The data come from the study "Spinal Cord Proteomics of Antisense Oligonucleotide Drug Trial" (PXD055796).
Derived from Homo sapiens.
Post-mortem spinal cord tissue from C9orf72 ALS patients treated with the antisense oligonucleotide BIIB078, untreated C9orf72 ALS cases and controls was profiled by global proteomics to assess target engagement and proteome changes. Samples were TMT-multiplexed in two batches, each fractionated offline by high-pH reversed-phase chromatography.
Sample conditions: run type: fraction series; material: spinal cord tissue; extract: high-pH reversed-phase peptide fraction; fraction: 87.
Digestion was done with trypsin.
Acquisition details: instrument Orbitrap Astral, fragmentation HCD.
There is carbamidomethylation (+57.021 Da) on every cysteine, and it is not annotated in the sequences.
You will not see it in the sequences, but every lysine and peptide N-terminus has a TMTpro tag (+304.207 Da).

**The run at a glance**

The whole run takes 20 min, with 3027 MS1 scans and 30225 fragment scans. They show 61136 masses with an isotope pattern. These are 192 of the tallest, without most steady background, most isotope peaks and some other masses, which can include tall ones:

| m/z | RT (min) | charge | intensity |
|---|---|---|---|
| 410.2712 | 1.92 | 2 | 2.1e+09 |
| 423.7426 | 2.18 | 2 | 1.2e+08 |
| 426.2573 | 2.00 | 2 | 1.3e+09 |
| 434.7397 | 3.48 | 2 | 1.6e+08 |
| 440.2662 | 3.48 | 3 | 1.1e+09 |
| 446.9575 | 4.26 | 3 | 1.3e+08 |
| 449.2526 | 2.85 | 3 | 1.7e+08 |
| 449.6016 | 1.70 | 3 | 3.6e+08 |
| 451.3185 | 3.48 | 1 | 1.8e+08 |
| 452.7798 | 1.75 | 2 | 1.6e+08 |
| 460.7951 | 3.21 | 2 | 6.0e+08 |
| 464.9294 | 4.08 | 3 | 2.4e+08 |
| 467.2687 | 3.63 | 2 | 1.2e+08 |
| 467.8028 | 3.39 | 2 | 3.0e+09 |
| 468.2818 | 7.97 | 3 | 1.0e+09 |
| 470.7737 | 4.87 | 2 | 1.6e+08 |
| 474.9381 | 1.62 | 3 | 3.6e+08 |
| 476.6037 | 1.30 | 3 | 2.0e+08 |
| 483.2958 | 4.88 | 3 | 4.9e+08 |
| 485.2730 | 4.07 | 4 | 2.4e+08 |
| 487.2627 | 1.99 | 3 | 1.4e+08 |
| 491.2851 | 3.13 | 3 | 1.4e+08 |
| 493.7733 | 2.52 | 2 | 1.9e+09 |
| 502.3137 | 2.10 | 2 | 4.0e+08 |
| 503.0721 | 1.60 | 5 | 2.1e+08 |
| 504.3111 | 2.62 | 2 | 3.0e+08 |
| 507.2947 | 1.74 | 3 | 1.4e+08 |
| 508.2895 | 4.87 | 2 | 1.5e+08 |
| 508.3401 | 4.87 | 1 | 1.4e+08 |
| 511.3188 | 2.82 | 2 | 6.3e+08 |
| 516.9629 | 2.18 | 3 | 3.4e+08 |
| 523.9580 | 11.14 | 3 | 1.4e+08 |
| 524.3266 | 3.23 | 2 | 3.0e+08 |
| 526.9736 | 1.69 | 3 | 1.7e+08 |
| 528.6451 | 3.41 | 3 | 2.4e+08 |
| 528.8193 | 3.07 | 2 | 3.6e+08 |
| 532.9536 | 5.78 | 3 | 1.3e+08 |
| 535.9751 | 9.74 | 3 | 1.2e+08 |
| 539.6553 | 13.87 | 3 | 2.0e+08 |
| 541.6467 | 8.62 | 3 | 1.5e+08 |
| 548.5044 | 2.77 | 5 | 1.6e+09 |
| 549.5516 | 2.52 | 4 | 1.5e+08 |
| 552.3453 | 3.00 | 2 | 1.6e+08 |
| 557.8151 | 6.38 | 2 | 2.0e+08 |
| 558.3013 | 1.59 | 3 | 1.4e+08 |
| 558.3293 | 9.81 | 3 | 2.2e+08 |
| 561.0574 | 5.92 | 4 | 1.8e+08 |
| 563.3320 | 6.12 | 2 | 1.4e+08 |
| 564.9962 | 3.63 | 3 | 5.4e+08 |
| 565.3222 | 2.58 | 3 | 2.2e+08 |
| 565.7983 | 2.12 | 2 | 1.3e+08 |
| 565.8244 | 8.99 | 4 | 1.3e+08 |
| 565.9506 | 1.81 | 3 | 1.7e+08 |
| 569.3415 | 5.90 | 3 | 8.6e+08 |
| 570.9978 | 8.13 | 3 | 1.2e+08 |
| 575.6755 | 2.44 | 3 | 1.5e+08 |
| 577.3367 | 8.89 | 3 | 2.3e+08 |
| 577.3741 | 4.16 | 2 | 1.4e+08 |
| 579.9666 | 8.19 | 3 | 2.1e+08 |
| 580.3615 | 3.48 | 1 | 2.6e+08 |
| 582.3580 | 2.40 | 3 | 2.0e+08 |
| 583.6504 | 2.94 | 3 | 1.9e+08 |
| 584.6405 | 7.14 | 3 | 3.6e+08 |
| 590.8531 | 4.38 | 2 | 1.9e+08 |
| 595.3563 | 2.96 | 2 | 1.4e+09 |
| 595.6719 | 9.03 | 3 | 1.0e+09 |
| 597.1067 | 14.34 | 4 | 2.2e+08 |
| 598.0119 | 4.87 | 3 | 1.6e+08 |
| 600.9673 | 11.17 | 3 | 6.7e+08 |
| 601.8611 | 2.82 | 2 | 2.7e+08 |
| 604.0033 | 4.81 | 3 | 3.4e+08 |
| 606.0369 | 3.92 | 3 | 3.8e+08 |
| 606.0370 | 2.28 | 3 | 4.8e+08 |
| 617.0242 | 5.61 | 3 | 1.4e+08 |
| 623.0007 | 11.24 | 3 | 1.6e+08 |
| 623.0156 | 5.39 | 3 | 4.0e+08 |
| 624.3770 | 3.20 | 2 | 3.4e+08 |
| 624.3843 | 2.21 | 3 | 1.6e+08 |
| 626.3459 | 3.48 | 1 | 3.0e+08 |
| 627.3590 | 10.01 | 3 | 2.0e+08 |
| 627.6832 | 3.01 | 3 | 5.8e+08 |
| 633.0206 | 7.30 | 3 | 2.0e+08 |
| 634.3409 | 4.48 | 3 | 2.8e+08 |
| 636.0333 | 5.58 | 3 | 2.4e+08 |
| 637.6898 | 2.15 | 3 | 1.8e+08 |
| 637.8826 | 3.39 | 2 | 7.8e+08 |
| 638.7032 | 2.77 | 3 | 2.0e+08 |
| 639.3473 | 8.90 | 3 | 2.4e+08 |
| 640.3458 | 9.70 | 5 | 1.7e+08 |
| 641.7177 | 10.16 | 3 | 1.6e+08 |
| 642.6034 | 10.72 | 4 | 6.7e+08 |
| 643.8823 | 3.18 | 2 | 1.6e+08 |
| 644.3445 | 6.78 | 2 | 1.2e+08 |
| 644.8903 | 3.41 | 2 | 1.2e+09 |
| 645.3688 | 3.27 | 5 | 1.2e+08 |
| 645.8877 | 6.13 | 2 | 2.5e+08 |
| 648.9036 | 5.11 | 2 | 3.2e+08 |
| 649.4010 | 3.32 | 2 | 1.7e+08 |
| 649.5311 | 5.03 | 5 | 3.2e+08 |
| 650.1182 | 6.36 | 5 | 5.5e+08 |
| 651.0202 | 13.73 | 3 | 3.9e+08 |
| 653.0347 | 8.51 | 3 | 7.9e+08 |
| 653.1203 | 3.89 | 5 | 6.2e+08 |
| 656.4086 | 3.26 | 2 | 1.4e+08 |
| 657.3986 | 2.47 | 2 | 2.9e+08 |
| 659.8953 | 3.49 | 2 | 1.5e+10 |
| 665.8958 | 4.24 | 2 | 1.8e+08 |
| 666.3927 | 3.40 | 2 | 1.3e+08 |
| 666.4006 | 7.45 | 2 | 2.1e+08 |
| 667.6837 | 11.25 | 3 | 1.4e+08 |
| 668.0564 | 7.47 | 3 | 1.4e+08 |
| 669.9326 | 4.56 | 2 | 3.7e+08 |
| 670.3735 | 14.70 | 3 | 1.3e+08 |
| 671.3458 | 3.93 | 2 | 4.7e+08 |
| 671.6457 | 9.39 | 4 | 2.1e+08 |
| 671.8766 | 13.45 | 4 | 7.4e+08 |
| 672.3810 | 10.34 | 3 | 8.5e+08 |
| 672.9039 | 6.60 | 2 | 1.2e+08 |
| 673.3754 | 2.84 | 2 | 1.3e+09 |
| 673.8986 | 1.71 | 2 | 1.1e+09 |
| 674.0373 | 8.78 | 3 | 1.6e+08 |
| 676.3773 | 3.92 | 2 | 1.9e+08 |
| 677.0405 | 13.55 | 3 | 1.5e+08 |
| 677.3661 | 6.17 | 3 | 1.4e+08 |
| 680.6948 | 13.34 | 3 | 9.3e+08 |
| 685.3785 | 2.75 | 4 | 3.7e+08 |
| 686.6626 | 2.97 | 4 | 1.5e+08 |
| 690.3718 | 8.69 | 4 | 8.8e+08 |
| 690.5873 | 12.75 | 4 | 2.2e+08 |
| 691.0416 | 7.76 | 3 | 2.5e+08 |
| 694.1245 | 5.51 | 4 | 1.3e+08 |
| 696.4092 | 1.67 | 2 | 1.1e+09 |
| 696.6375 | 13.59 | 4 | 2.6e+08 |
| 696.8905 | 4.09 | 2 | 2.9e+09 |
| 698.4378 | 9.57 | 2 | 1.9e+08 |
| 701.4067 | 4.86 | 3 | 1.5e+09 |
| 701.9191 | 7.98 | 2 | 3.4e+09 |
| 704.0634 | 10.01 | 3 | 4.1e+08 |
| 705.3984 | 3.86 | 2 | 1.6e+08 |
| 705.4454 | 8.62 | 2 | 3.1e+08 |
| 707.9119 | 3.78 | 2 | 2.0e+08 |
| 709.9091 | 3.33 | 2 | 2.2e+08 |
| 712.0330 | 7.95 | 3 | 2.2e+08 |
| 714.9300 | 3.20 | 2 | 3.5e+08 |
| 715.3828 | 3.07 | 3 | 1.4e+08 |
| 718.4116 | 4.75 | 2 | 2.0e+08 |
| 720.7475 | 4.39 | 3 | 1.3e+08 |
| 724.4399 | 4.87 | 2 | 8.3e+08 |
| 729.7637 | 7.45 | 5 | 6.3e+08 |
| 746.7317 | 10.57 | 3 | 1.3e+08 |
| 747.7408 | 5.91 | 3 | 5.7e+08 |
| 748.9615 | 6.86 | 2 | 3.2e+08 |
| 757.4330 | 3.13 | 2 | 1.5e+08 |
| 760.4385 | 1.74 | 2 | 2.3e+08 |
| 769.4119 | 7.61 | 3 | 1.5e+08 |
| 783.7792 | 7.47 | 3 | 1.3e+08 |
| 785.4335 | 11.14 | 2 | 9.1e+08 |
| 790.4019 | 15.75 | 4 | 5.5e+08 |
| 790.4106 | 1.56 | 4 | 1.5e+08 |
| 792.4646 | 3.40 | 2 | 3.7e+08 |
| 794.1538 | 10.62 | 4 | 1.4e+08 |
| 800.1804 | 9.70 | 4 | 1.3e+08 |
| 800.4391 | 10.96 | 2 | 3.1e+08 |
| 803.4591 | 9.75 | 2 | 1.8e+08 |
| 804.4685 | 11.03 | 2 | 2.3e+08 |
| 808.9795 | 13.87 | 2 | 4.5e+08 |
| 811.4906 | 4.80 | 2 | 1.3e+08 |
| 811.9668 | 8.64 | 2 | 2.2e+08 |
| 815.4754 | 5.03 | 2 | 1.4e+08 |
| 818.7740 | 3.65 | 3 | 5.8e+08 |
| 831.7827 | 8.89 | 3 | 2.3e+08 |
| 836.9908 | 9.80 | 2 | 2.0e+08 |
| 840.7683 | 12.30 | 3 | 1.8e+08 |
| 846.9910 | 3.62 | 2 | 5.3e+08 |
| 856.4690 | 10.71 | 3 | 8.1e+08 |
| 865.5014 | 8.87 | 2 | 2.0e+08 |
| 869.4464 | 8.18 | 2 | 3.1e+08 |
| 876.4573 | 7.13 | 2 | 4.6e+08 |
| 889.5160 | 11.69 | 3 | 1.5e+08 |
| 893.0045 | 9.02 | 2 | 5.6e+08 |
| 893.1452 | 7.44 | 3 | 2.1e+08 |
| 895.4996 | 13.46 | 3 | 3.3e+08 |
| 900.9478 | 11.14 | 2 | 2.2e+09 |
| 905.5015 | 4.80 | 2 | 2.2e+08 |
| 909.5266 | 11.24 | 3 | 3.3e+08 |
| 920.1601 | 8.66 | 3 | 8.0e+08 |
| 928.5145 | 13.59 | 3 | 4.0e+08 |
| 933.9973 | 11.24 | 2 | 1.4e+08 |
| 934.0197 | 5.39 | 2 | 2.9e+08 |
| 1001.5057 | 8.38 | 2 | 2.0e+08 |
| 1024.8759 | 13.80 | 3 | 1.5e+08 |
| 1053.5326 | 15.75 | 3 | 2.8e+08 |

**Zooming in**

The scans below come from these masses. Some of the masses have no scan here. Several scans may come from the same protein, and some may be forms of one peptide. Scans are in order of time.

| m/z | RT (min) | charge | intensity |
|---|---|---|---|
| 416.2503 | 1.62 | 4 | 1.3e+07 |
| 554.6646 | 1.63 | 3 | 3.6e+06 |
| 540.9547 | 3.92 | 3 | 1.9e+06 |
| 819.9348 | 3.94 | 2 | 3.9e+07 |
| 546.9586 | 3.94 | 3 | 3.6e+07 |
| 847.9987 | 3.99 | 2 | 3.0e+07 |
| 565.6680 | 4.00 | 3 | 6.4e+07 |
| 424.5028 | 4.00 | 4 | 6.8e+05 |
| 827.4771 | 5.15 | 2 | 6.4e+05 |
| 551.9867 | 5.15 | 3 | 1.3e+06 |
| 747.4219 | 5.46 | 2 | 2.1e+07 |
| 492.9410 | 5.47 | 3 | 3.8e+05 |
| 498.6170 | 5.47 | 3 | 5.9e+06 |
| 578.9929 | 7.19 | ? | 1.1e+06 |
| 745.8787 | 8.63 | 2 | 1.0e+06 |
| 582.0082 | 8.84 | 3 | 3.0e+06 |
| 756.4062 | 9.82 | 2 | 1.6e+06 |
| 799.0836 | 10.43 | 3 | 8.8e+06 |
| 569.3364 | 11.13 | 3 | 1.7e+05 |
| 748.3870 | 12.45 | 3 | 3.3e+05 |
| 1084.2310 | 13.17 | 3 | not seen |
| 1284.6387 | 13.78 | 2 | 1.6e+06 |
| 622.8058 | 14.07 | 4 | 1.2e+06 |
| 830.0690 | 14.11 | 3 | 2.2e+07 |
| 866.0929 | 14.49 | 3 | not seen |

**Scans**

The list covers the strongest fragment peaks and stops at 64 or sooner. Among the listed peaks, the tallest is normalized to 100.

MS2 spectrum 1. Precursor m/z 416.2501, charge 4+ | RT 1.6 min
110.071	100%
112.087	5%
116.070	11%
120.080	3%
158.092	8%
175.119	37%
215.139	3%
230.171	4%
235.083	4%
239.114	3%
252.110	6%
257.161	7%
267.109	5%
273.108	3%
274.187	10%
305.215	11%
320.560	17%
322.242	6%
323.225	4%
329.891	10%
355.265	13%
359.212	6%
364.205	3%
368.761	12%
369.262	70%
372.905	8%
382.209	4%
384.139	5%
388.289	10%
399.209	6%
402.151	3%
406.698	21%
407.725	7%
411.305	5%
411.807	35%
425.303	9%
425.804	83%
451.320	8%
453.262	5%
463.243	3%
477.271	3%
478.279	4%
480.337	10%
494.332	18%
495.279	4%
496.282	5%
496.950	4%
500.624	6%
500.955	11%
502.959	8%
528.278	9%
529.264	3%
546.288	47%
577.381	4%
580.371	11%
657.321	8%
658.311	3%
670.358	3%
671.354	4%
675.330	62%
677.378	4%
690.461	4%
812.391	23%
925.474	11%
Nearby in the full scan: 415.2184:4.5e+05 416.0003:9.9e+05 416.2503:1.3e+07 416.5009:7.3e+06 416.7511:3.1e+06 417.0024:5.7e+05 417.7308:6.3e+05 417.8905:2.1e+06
ID: KLHEEELR (confidence 99%)
Source protein: Peripherin (PRPH, P41219)
Peaks accounted for: 110.071 = H immonium | 112.087 = R-NH3 immonium | 158.092 = y1-NH3+ | 175.119 = y1+ | 239.114 = HE-CO internal | 267.109 = HE internal | 305.215 = cleaved tag | 329.891 = b3+++ | 369.262 = b1++ | 372.905 = b4+++ | 406.698 = y6++ | 425.804 = b2++ | 463.243 = y7++ | 494.332 = b3++ | 528.278 = y4-H2O+ | 529.264 = y4-NH3+ | 546.288 = y4+ | 657.321 = y5-H2O+ | 658.311 = y5-NH3+ | 675.330 = y5+ | 812.391 = y6+ | 925.474 = y7+

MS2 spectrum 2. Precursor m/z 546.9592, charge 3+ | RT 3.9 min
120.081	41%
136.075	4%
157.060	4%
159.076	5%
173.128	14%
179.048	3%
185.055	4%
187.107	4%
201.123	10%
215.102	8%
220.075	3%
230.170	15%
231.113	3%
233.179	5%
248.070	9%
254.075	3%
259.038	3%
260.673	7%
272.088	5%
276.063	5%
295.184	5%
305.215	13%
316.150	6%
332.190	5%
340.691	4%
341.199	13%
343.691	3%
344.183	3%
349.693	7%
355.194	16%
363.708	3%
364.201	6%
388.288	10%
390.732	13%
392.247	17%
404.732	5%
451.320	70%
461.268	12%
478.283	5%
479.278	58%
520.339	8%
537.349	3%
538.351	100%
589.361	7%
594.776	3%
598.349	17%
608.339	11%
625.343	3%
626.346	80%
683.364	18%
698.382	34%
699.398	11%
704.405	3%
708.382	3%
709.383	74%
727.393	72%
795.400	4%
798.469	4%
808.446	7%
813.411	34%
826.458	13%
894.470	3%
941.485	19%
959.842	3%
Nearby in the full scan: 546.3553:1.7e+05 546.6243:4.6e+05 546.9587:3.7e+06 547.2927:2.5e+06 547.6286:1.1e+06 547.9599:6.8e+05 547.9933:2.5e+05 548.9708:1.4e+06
ID: SSFTVDCSK (confidence 99%)
Source protein: Filamin-A (FLNA, P21333)
Peaks accounted for: 120.081 = F immonium | 173.128 = TV-CO internal | 187.107 = VD-CO internal | 201.123 = TV internal | 215.102 = VD internal | 220.075 = CS-CO internal | 248.070 = CS internal | 260.673 = y2-H2O++ | 276.063 = DC internal | 305.215 = cleaved tag | 316.150 = TVD internal | 340.691 = y3-H2O++ | 349.693 = y3++ | 392.247 = b1+ | 451.320 = y1+ | 461.268 = b2-H2O+ | 479.278 = b2+ | 520.339 = y2-H2O+ | 538.351 = y2+ | 598.349 = a3+ | 608.339 = b3-H2O+ | 626.346 = b3+ | 698.382 = y3+ | 699.398 = a4+ | 709.383 = b4-H2O+ | 727.393 = b4+ | 795.400 = y4-H2O+ | 798.469 = a5+ | 808.446 = b5-H2O+ | 813.411 = y4+ | 826.458 = b5+ | 894.470 = y5-H2O+ | 941.485 = b6+

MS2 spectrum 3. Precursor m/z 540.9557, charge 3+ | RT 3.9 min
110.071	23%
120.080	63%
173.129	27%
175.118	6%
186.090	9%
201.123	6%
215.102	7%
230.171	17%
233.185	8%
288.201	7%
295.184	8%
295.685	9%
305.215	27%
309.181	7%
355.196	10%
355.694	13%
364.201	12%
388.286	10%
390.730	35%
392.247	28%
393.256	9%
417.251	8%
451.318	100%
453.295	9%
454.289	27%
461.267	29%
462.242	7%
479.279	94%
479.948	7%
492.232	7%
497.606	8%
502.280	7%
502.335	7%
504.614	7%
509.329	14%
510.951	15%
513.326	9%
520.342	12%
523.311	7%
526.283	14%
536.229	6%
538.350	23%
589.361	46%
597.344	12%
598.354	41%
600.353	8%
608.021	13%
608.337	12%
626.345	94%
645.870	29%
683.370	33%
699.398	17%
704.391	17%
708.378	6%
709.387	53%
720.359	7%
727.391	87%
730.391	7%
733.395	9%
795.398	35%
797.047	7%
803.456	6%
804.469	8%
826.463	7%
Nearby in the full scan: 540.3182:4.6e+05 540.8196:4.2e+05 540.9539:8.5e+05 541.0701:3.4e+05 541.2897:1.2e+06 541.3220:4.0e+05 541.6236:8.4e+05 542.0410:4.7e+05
Relative to scan 2, the neutral mass is about 18.01 Da lighter. The peaks in common include scan 2's b1+, b2+, b3+, b4+, b5+, y1+ and y2+. Shifted by that mass: scan 2's y4+ to 795.398.
ID: SSFTVD(-h2o)CSK (confidence 85%)
Source protein: Filamin-A (FLNA, P21333)
Peaks accounted for: 120.080 = F immonium | 173.129 = TV-CO internal | 201.123 = TV internal | 305.215 = cleaved tag | 392.247 = b1+ | 451.318 = y1+ | 461.267 = b2-H2O+ | 479.279 = b2+ | 520.342 = y2-H2O+ | 538.350 = y2+ | 598.354 = a3+ | 608.337 = b3-H2O+ | 626.345 = b3+ | 699.398 = a4+ | 709.387 = b4-H2O+ | 727.391 = b4+ | 795.398 = y4+ | 826.463 = b5+

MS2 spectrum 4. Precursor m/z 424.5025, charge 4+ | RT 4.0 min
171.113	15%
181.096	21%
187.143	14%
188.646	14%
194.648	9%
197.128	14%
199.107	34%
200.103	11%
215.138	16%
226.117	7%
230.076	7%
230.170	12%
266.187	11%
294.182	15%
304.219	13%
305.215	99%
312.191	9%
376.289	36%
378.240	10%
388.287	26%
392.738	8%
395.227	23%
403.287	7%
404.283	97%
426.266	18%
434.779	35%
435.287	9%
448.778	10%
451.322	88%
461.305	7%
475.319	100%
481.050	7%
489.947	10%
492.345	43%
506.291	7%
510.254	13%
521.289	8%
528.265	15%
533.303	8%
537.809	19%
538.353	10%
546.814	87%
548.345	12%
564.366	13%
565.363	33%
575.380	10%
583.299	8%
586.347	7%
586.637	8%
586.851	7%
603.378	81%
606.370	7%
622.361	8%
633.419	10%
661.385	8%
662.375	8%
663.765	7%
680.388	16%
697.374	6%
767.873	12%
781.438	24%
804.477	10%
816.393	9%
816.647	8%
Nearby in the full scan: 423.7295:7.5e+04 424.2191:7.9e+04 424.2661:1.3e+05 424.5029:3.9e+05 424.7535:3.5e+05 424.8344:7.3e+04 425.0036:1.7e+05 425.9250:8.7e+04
ID: VAQPTITDNK (confidence 99%)
Source protein: Filamin-A (FLNA, P21333)
Peaks accounted for: 171.113 = PT-CO internal | 181.096 = PT-H2O internal | 187.143 = TI-CO internal | 197.128 = TI-H2O internal | 199.107 = PT internal | 200.103 = AQ internal | 215.138 = TI internal | 226.117 = QP internal | 230.076 = DN internal | 294.182 = PTI-H2O internal | 305.215 = cleaved tag | 312.191 = PTI internal | 376.289 = a1+ | 404.283 = b1+ | 451.322 = y1+ | 475.319 = b2+ | 528.265 = PTITD internal | 537.809 = y7-H2O++ | 546.814 = y7++ | 565.363 = y2+ | 575.380 = a3+ | 586.347 = b3-NH3+ | 603.378 = b3+ | 662.375 = y3-H2O+ | 680.388 = y3+ | 781.438 = y4+

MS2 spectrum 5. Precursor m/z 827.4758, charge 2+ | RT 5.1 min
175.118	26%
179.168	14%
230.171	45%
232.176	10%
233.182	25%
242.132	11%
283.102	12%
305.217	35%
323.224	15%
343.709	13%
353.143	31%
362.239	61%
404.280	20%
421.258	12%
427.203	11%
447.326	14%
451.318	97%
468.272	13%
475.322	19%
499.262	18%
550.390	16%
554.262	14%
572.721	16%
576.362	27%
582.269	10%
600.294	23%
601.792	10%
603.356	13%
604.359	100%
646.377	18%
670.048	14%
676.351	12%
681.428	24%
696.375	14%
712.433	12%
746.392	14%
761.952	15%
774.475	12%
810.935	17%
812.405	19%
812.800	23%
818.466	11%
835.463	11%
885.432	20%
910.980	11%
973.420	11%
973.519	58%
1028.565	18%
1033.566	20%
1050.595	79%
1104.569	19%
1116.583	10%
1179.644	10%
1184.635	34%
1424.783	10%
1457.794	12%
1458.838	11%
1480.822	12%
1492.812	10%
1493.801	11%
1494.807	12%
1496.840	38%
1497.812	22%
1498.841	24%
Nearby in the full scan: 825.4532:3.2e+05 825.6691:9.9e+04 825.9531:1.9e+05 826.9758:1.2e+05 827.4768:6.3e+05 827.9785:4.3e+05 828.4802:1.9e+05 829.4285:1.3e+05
ID: GIEPTGNMVK (confidence 99%)
Source protein: Filamin-A (FLNA, P21333) (or a close relative)
Peaks accounted for: 305.217 = cleaved tag | 362.239 = b1+ | 447.326 = a2+ | 451.318 = y1+ | 468.272 = y6-H2O++ | 475.322 = b2+ | 550.390 = y2+ | 576.362 = a3+ | 604.359 = b3+ | 681.428 = y3+ | 818.466 = parent-H2O++ | 835.463 = y5-NH3+ | 973.519 = b7+ | 1033.566 = y7-NH3+ | 1050.595 = y7+ | 1104.569 = b8+ | 1179.644 = y8+

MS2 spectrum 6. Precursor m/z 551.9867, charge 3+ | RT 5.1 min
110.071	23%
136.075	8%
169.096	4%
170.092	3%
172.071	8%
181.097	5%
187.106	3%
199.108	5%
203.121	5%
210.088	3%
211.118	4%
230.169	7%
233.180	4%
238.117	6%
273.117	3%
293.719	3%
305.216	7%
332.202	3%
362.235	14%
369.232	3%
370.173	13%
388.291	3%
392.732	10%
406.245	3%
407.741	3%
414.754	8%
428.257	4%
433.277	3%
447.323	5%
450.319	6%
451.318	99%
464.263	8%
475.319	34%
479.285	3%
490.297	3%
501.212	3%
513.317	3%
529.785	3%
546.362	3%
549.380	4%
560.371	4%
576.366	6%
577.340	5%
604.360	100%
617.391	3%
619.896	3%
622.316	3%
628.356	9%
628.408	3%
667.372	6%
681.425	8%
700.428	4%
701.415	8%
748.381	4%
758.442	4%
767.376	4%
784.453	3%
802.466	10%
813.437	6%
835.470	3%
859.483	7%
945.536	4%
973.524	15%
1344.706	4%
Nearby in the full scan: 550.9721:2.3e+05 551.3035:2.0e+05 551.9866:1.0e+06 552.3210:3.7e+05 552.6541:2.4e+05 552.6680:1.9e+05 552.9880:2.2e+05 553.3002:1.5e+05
Same neutral mass as scan 5, at another charge and at about the same time. Shared peaks include that scan's b1+, b2+, b3+, b7+, y1+ and y3+.
ID: GIEPTGNMVK (confidence 99%)
Source protein: Filamin-A (FLNA, P21333) (or a close relative)
Peaks accounted for: 172.071 = GN internal | 181.097 = PT-H2O internal | 199.108 = PT internal | 273.117 = TGN internal | 305.216 = cleaved tag | 362.235 = b1+ | 370.173 = PTGN internal | 447.323 = a2+ | 451.318 = y1+ | 475.319 = b2+ | 501.212 = PTGNM internal | 576.366 = a3+ | 604.360 = b3+ | 681.425 = y3+ | 701.415 = b4+ | 784.453 = b5-H2O+ | 802.466 = b5+ | 835.470 = y5-NH3+ | 859.483 = b6+ | 945.536 = a7+ | 973.524 = b7+

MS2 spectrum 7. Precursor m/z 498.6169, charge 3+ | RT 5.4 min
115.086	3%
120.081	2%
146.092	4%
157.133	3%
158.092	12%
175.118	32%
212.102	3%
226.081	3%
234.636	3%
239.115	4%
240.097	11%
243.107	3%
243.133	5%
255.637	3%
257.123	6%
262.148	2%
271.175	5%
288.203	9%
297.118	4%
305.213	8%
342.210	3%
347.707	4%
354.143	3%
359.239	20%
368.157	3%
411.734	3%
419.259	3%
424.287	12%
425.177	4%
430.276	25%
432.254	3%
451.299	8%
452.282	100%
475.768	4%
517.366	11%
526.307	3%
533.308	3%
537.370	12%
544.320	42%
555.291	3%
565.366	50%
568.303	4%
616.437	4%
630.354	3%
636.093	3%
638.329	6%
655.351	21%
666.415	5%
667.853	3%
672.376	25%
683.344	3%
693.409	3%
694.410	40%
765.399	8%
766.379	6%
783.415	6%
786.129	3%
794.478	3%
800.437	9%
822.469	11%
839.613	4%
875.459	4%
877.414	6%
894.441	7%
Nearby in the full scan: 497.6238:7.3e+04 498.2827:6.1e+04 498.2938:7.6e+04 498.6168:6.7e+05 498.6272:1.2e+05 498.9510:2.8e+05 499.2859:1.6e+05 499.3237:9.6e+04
ID: FLEQQNAALR (confidence 99%)
Source protein: Peripherin (PRPH, P41219)
Peaks accounted for: 120.081 = F immonium | 158.092 = y1-NH3+ | 175.118 = y1+ | 243.107 = QN internal | 243.133 = LE internal | 257.123 = QQ internal | 271.175 = y2-NH3+ | 288.203 = y2+ | 305.213 = cleaved tag | 342.210 = y3-NH3+ | 359.239 = y3+ | 424.287 = a1+ | 430.276 = y4+ | 452.282 = b1+ | 537.370 = a2+ | 544.320 = y5+ | 565.366 = b2+ | 655.351 = y6-NH3+ | 666.415 = a3+ | 672.376 = y6+ | 694.410 = b3+ | 783.415 = y7-NH3+ | 800.437 = y7+ | 822.469 = b4+

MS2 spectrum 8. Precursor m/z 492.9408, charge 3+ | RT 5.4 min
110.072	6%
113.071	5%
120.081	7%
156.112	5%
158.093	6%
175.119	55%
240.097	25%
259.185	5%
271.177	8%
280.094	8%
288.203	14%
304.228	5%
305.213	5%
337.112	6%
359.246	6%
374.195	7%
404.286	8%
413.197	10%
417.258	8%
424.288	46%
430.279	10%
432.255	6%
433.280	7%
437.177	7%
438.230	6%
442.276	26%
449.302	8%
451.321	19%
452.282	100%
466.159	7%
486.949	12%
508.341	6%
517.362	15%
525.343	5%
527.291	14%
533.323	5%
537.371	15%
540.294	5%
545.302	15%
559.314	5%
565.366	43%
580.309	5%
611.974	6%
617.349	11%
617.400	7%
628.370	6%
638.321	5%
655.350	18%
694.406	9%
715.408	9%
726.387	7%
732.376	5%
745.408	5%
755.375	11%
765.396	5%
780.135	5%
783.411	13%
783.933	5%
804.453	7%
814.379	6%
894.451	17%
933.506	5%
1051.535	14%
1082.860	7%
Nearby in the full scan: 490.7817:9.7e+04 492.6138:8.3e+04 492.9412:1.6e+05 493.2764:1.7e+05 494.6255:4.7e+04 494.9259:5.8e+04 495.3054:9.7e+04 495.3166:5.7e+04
Compared with scan 7, the neutral mass is about 17.03 Da lighter. The peaks in common include that scan's b1+, b2+, b3+, y1+, y2+ and y4+. Shifted by that mass: that scan's y5+ to 527.291, y6+ to 655.350, y7+ to 783.411.
ID: FLEQQN(-nh3)AALR (confidence 60%); or FLEQQ(-nh3)NAALR (confidence 15%)
Source protein: Peripherin (PRPH, P41219), if the peptide is right
Peaks accounted for, assuming the first: 120.081 = F immonium | 158.093 = y1-NH3+ | 175.119 = y1+ | 240.097 = N(-nh3)AA internal | 271.177 = y2-NH3+ | 288.203 = y2+ | 305.213 = cleaved tag | 424.288 = a1+ | 430.279 = y4+ | 452.282 = b1+ | 527.291 = y5+ | 537.371 = a2+ | 565.366 = b2+ | 638.321 = y6-NH3+ | 655.350 = y6+ | 694.406 = b3+ | 783.411 = y7+ | 804.453 = b4-H2O+ | 933.506 = b5-NH3+

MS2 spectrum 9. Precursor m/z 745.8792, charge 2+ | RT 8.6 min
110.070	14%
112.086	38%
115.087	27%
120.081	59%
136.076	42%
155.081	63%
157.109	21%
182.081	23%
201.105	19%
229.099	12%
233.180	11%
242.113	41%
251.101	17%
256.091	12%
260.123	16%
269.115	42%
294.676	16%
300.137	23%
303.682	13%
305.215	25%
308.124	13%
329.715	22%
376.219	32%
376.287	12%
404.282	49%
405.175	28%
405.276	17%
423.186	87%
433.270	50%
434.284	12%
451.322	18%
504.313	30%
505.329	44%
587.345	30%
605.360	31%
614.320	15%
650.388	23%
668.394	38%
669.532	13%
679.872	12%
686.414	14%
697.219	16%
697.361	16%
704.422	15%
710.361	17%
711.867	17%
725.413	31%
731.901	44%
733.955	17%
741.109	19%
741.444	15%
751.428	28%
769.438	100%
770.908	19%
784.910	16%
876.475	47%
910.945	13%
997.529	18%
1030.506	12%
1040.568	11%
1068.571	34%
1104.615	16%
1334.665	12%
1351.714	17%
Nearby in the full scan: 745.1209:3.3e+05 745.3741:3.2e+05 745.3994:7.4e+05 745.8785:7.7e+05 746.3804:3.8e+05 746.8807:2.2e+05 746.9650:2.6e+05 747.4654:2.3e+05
ID: VTYTPMAPGSY (confidence 99%)
Source protein: Filamin-A (FLNA, P21333)
Peaks accounted for: 136.076 = Y immonium | 182.081 = y1+ | 242.113 = PGS internal | 251.101 = y2-H2O+ | 269.115 = y2+ | 300.137 = PMA internal | 305.215 = cleaved tag | 308.124 = y3-H2O+ | 376.287 = a1+ | 404.282 = b1+ | 405.175 = y4-H2O+ | 423.186 = y4+ | 505.329 = b2+ | 650.388 = b3-H2O+ | 668.394 = b3+ | 741.444 = a4+ | 751.428 = b4-H2O+ | 769.438 = b4+ | 997.529 = b6+ | 1068.571 = b7+

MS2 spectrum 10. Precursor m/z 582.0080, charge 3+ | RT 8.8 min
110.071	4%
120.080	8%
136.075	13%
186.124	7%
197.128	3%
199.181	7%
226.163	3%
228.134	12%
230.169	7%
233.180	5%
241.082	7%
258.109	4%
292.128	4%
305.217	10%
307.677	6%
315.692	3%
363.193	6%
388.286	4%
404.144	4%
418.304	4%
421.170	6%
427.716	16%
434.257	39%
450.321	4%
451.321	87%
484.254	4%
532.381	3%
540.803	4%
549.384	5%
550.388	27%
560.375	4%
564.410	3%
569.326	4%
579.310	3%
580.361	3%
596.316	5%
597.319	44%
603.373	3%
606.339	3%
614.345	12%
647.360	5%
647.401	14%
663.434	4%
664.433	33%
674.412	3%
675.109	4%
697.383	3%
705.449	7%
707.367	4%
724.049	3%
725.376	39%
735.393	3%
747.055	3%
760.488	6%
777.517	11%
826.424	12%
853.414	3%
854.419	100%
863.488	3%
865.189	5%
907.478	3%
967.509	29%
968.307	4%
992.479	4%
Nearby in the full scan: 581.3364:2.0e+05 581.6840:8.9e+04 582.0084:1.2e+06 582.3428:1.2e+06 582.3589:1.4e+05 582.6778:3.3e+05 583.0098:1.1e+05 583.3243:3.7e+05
ID: EYQELLNVK (confidence 99%)
Source protein: Peripherin (PRPH, P41219)
Peaks accounted for: 136.075 = Y immonium | 226.163 = y1++ | 228.134 = LN internal | 258.109 = QE internal | 292.128 = YQ internal | 305.217 = cleaved tag | 421.170 = YQE internal | 434.257 = b1+ | 451.321 = y1+ | 532.381 = y2-H2O+ | 550.388 = y2+ | 569.326 = a2+ | 579.310 = b2-H2O+ | 597.319 = b2+ | 647.401 = y3-NH3+ | 664.433 = y3+ | 697.383 = a3+ | 707.367 = b3-H2O+ | 725.376 = b3+ | 760.488 = y4-NH3+ | 777.517 = y4+ | 826.424 = a4+ | 854.419 = b4+ | 967.509 = b5+

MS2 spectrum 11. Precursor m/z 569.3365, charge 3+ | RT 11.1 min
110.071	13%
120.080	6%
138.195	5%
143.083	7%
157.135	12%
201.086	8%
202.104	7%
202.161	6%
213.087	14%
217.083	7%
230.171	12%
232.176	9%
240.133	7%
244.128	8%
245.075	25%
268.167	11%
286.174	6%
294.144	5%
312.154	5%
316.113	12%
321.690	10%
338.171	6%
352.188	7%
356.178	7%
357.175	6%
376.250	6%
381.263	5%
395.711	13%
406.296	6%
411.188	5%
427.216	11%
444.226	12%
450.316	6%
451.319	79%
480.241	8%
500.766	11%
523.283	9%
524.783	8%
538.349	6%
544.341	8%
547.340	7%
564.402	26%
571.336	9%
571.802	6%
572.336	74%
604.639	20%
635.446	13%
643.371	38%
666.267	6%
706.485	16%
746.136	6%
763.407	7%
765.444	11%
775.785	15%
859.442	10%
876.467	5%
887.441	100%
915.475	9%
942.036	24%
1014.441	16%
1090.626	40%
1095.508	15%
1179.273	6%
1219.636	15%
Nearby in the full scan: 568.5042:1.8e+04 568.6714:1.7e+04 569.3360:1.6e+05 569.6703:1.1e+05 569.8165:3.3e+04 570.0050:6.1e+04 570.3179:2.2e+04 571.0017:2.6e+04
ID: D(-h2o)GLAEDLAALK (confidence 85%)
Source protein: Peripherin (PRPH, P41219)
Peaks accounted for: 316.113 = AED internal | 451.319 = y1+ | 544.341 = a3+ | 564.402 = y2+ | 572.336 = b3+ | 635.446 = y3+ | 643.371 = b4+ | 859.442 = a6+ | 887.441 = b6+

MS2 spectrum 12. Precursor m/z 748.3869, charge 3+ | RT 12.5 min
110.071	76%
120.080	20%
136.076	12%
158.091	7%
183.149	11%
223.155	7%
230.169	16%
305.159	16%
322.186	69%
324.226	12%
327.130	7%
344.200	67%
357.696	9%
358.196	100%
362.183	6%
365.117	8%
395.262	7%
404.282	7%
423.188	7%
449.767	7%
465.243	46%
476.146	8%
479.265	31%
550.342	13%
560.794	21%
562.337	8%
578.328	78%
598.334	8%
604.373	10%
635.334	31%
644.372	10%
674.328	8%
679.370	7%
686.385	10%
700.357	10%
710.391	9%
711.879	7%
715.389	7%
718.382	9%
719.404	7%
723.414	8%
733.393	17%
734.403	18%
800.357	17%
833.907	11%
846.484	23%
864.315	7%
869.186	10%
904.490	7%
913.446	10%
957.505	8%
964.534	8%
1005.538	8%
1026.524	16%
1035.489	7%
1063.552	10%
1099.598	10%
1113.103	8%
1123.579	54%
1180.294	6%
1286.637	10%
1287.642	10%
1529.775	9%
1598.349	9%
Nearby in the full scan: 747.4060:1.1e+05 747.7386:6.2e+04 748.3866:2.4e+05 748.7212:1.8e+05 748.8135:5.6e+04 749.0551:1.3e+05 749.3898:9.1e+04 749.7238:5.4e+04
ID: CIHLEYPLLAEYDFR (confidence 99%)
Source protein: General transcription and DNA repair factor IIH helicase/translocase subunit XPB (ERCC3, P19447)
Peaks accounted for: 110.071 = H immonium | 120.080 = F immonium | 136.076 = Y immonium | 158.091 = y1-NH3+ | 305.159 = y2-NH3+ | 322.186 = y2+ | 324.226 = PLL internal | 358.196 = b3++ | 395.262 = PLLA internal | 465.243 = b1+ | 479.265 = b5++ | 550.342 = a2+ | 560.794 = b6++ | 578.328 = b2+ | 715.389 = b3+ | 800.357 = y6+ | 913.446 = y7+ | 957.505 = b5+ | 1026.524 = y8+ | 1123.579 = y9+ | 1286.637 = y10+ | 1287.642 = y10+ isotope

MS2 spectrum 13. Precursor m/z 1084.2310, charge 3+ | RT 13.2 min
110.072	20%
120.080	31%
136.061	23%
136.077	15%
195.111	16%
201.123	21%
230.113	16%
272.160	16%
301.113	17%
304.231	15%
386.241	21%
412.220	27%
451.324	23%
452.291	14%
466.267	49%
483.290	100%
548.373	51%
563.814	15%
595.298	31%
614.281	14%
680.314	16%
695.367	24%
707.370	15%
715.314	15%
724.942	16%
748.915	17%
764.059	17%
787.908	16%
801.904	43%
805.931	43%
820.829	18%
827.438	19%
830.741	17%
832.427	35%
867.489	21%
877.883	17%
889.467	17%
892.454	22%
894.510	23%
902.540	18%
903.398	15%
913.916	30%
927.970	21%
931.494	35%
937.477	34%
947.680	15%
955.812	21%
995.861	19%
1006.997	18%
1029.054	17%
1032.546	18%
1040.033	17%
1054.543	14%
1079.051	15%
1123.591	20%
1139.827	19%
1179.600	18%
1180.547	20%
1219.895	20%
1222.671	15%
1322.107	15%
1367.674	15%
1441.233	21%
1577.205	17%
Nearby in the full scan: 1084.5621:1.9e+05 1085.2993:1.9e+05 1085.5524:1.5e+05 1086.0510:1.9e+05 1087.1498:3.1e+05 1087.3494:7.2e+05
ID: FGGEHVPNSPFQVTALAGDQPSVQPPLR(cit) (confidence 35%)
Source protein: Filamin-A (FLNA, P21333), if the peptide is right
Peaks accounted for: 110.072 = H immonium | 120.080 = F immonium | 272.160 = y2-NH3+ | 301.113 = GDQ internal | 386.241 = y3+ | 412.220 = QPSV internal | 452.291 = b1+ | 466.267 = y4-NH3+ | 483.290 = y4+ | 695.367 = b4+ | 832.427 = b5+ | 889.467 = y17++ | 892.454 = b14-H2O++ | 894.510 = y8+ | 927.970 = b15-H2O++ | 931.494 = b6+ | 1029.054 = b17++

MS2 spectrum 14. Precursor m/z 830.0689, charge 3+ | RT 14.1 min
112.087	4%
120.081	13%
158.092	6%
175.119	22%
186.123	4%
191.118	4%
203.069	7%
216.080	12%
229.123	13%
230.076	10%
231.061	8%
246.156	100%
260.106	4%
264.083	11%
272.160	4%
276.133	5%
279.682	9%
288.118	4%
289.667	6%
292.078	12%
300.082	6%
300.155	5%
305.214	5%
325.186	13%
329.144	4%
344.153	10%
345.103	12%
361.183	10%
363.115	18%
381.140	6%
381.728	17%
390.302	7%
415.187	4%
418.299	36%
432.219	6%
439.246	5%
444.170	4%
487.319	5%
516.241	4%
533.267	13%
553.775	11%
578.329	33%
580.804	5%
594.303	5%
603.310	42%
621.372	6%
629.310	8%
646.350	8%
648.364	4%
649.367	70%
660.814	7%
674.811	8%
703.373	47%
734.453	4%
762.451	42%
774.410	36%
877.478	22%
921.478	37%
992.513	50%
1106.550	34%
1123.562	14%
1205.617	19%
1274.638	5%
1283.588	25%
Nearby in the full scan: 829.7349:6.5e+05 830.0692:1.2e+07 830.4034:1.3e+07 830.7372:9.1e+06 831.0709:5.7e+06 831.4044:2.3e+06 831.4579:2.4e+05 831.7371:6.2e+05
ID: ICALDDNVCMAFAGLTADAR (confidence 99%)
Source protein: Proteasome subunit alpha type-7 (PSMA7, O14818)
Peaks accounted for: 112.087 = R-NH3 immonium | 120.081 = F immonium | 158.092 = y1-NH3+ | 175.119 = y1+ | 230.076 = DN internal | 231.061 = DD internal | 246.156 = y2+ | 260.106 = VC internal | 264.083 = CM-CO internal | 272.160 = GLT internal | 276.133 = FAG internal | 288.118 = TAD internal | 292.078 = CM internal | 300.155 = ALD internal | 305.214 = cleaved tag | 329.144 = DNV internal | 344.153 = y3-NH3+ | 345.103 = DDN internal | 361.183 = y3+ | 363.115 = CMA internal | 390.302 = a1+ | 418.299 = b1+ | 432.219 = y4+ | 444.170 = DDNV internal | 516.241 = y5-NH3+ | 533.267 = y5+ | 553.775 = y11-NH3++ | 578.329 = b2+ | 621.372 = a3+ | 646.350 = y6+ | 649.367 = b3+ | 703.373 = y7+ | 734.453 = a4+ | 762.451 = b4+ | 774.410 = y8+ | 877.478 = b5+ | 921.478 = y9+ | 992.513 = b6+ | 1106.550 = b7+ | 1123.562 = y11+ | 1205.617 = b8+ | 1283.588 = y12+

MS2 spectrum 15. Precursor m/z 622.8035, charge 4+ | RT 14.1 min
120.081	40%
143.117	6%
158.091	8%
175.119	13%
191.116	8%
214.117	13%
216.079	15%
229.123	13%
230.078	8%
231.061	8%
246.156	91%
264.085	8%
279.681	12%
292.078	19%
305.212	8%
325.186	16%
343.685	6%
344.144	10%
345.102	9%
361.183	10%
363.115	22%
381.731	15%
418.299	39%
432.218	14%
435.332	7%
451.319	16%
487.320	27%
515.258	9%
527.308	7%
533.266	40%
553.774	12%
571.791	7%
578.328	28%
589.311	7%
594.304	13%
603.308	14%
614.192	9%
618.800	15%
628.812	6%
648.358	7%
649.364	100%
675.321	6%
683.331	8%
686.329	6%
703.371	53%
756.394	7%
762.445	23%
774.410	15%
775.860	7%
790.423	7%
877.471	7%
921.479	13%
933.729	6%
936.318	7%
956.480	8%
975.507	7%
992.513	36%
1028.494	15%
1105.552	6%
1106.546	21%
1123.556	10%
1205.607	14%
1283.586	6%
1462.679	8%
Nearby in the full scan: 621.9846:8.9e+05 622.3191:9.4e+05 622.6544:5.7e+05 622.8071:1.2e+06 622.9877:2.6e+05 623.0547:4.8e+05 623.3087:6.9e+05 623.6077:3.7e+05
The same neutral mass as scan 14, in a different charge state and at about the same time. The peaks in common include that scan's y3+, y4+, y5+, y7+, y8+, y9+, y11+ and y12+.
ID: ICALDDNVCMAFAGLTADAR (confidence 99%)
Source protein: Proteasome subunit alpha type-7 (PSMA7, O14818)
Peaks accounted for: 120.081 = F immonium | 158.091 = y1-NH3+ | 175.119 = y1+ | 214.117 = NV internal | 230.078 = DN internal | 231.061 = DD internal | 246.156 = y2+ | 264.085 = CM-CO internal | 292.078 = CM internal | 305.212 = cleaved tag | 344.144 = LDD internal | 345.102 = DDN internal | 361.183 = y3+ | 363.115 = CMA internal | 418.299 = b1+ | 432.218 = y4+ | 515.258 = y5-H2O+ | 533.266 = y5+ | 553.774 = y11-NH3++ | 578.328 = b2+ | 649.364 = b3+ | 703.371 = y7+ | 756.394 = y8-H2O+ | 762.445 = b4+ | 774.410 = y8+ | 877.471 = b5+ | 921.479 = y9+ | 992.513 = b6+ | 1105.552 = y11-H2O+ | 1106.546 = b7+ | 1123.556 = y11+ | 1205.607 = b8+ | 1283.586 = y12+

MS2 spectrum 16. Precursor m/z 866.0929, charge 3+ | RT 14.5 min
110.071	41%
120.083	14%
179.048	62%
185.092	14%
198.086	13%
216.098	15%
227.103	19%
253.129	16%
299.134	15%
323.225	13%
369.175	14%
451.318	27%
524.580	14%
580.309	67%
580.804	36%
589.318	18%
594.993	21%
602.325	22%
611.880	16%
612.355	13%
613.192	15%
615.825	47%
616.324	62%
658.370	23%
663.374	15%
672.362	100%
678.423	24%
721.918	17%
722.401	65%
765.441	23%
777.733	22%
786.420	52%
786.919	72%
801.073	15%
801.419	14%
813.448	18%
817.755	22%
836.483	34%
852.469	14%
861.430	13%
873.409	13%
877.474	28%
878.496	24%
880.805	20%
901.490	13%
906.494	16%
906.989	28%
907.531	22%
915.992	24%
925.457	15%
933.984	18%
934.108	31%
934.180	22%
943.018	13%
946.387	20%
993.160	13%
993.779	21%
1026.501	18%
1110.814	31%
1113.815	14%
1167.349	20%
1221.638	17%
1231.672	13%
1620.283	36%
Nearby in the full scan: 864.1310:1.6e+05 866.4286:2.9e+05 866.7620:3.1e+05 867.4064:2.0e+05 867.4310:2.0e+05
ID: FEALAAHDALVELSGAMNTTAC (confidence 80%)
Source protein: Fumarate hydratase, mitochondrial (FH, P07954), if the peptide is right
Peaks accounted for: 110.071 = H immonium | 120.083 = F immonium | 179.048 = y1+ | 198.086 = SGA-H2O internal | 216.098 = SGA internal | 580.309 = b8++ | 615.825 = b9++ | 616.324 = b9++ isotope | 663.374 = b10-H2O++ | 672.362 = b10++ | 765.441 = b4+ | 786.420 = b12++ | 786.919 = b12++ isotope | 836.483 = b5+ | 877.474 = b14-H2O++ | 907.531 = b6+

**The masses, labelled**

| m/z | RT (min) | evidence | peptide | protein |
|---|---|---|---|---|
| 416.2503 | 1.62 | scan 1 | KLHEEELR | PRPH |
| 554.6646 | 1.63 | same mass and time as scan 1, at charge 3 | KLHEEELR | PRPH |
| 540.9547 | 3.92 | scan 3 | SSFTVD(-h2o)CSK | FLNA |
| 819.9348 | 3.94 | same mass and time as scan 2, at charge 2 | SSFTVDCSK | FLNA |
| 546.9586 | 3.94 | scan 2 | SSFTVDCSK | FLNA |
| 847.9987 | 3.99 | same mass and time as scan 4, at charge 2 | VAQPTITDNK | FLNA |
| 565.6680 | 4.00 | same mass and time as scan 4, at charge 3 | VAQPTITDNK | FLNA |
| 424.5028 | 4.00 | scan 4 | VAQPTITDNK | FLNA |
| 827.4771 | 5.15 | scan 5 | GIEPTGNMVK | FLNA (or a close relative) |
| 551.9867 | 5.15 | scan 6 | GIEPTGNMVK | FLNA (or a close relative) |
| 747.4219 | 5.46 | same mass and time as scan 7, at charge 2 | FLEQQNAALR | PRPH |
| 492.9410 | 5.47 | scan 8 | FLEQQN(-nh3)AALR (uncertain) | PRPH, if the peptide is right |
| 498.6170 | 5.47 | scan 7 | FLEQQNAALR | PRPH |
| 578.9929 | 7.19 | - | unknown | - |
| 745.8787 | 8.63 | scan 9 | VTYTPMAPGSY | FLNA |
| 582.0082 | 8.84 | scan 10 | EYQELLNVK | PRPH |
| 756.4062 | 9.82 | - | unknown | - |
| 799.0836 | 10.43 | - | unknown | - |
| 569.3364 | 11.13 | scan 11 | D(-h2o)GLAEDLAALK | PRPH |
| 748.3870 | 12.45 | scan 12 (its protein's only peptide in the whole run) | CIHLEYPLLAEYDFR | ERCC3 (rests on one peptide) |
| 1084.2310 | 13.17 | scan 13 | FGGEHVPNSPFQVTALAGDQPSVQPPLR(cit) (only a guess) | FLNA, if the peptide is right |
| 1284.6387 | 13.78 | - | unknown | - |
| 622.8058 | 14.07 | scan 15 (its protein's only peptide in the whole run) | ICALDDNVCMAFAGLTADAR | PSMA7 (rests on one peptide) |
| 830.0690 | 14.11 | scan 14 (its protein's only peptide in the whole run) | ICALDDNVCMAFAGLTADAR | PSMA7 (rests on one peptide) |
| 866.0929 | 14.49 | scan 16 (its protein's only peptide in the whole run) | FEALAAHDALVELSGAMNTTAC (uncertain) | FH, if the peptide is right (rests on one peptide) |

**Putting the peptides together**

- Scans 1, 7, 10 and 11: 4 peptides of Peripherin (PRPH, P41219). These scans cover residues 117-126, 170-180, 230-237 and 378-386 of its 470 residues. Scan 8 may belong here too.
- Scans 2, 3, 4, 5, 6 and 9: 4 peptides of Filamin-A (FLNA, P21333). These scans cover residues 290-299, 1815-1824, 2485-2495 and 2576-2584 of its 2647 residues. 1 of the peptides could also come from a close relative. Scan 13 may belong here too.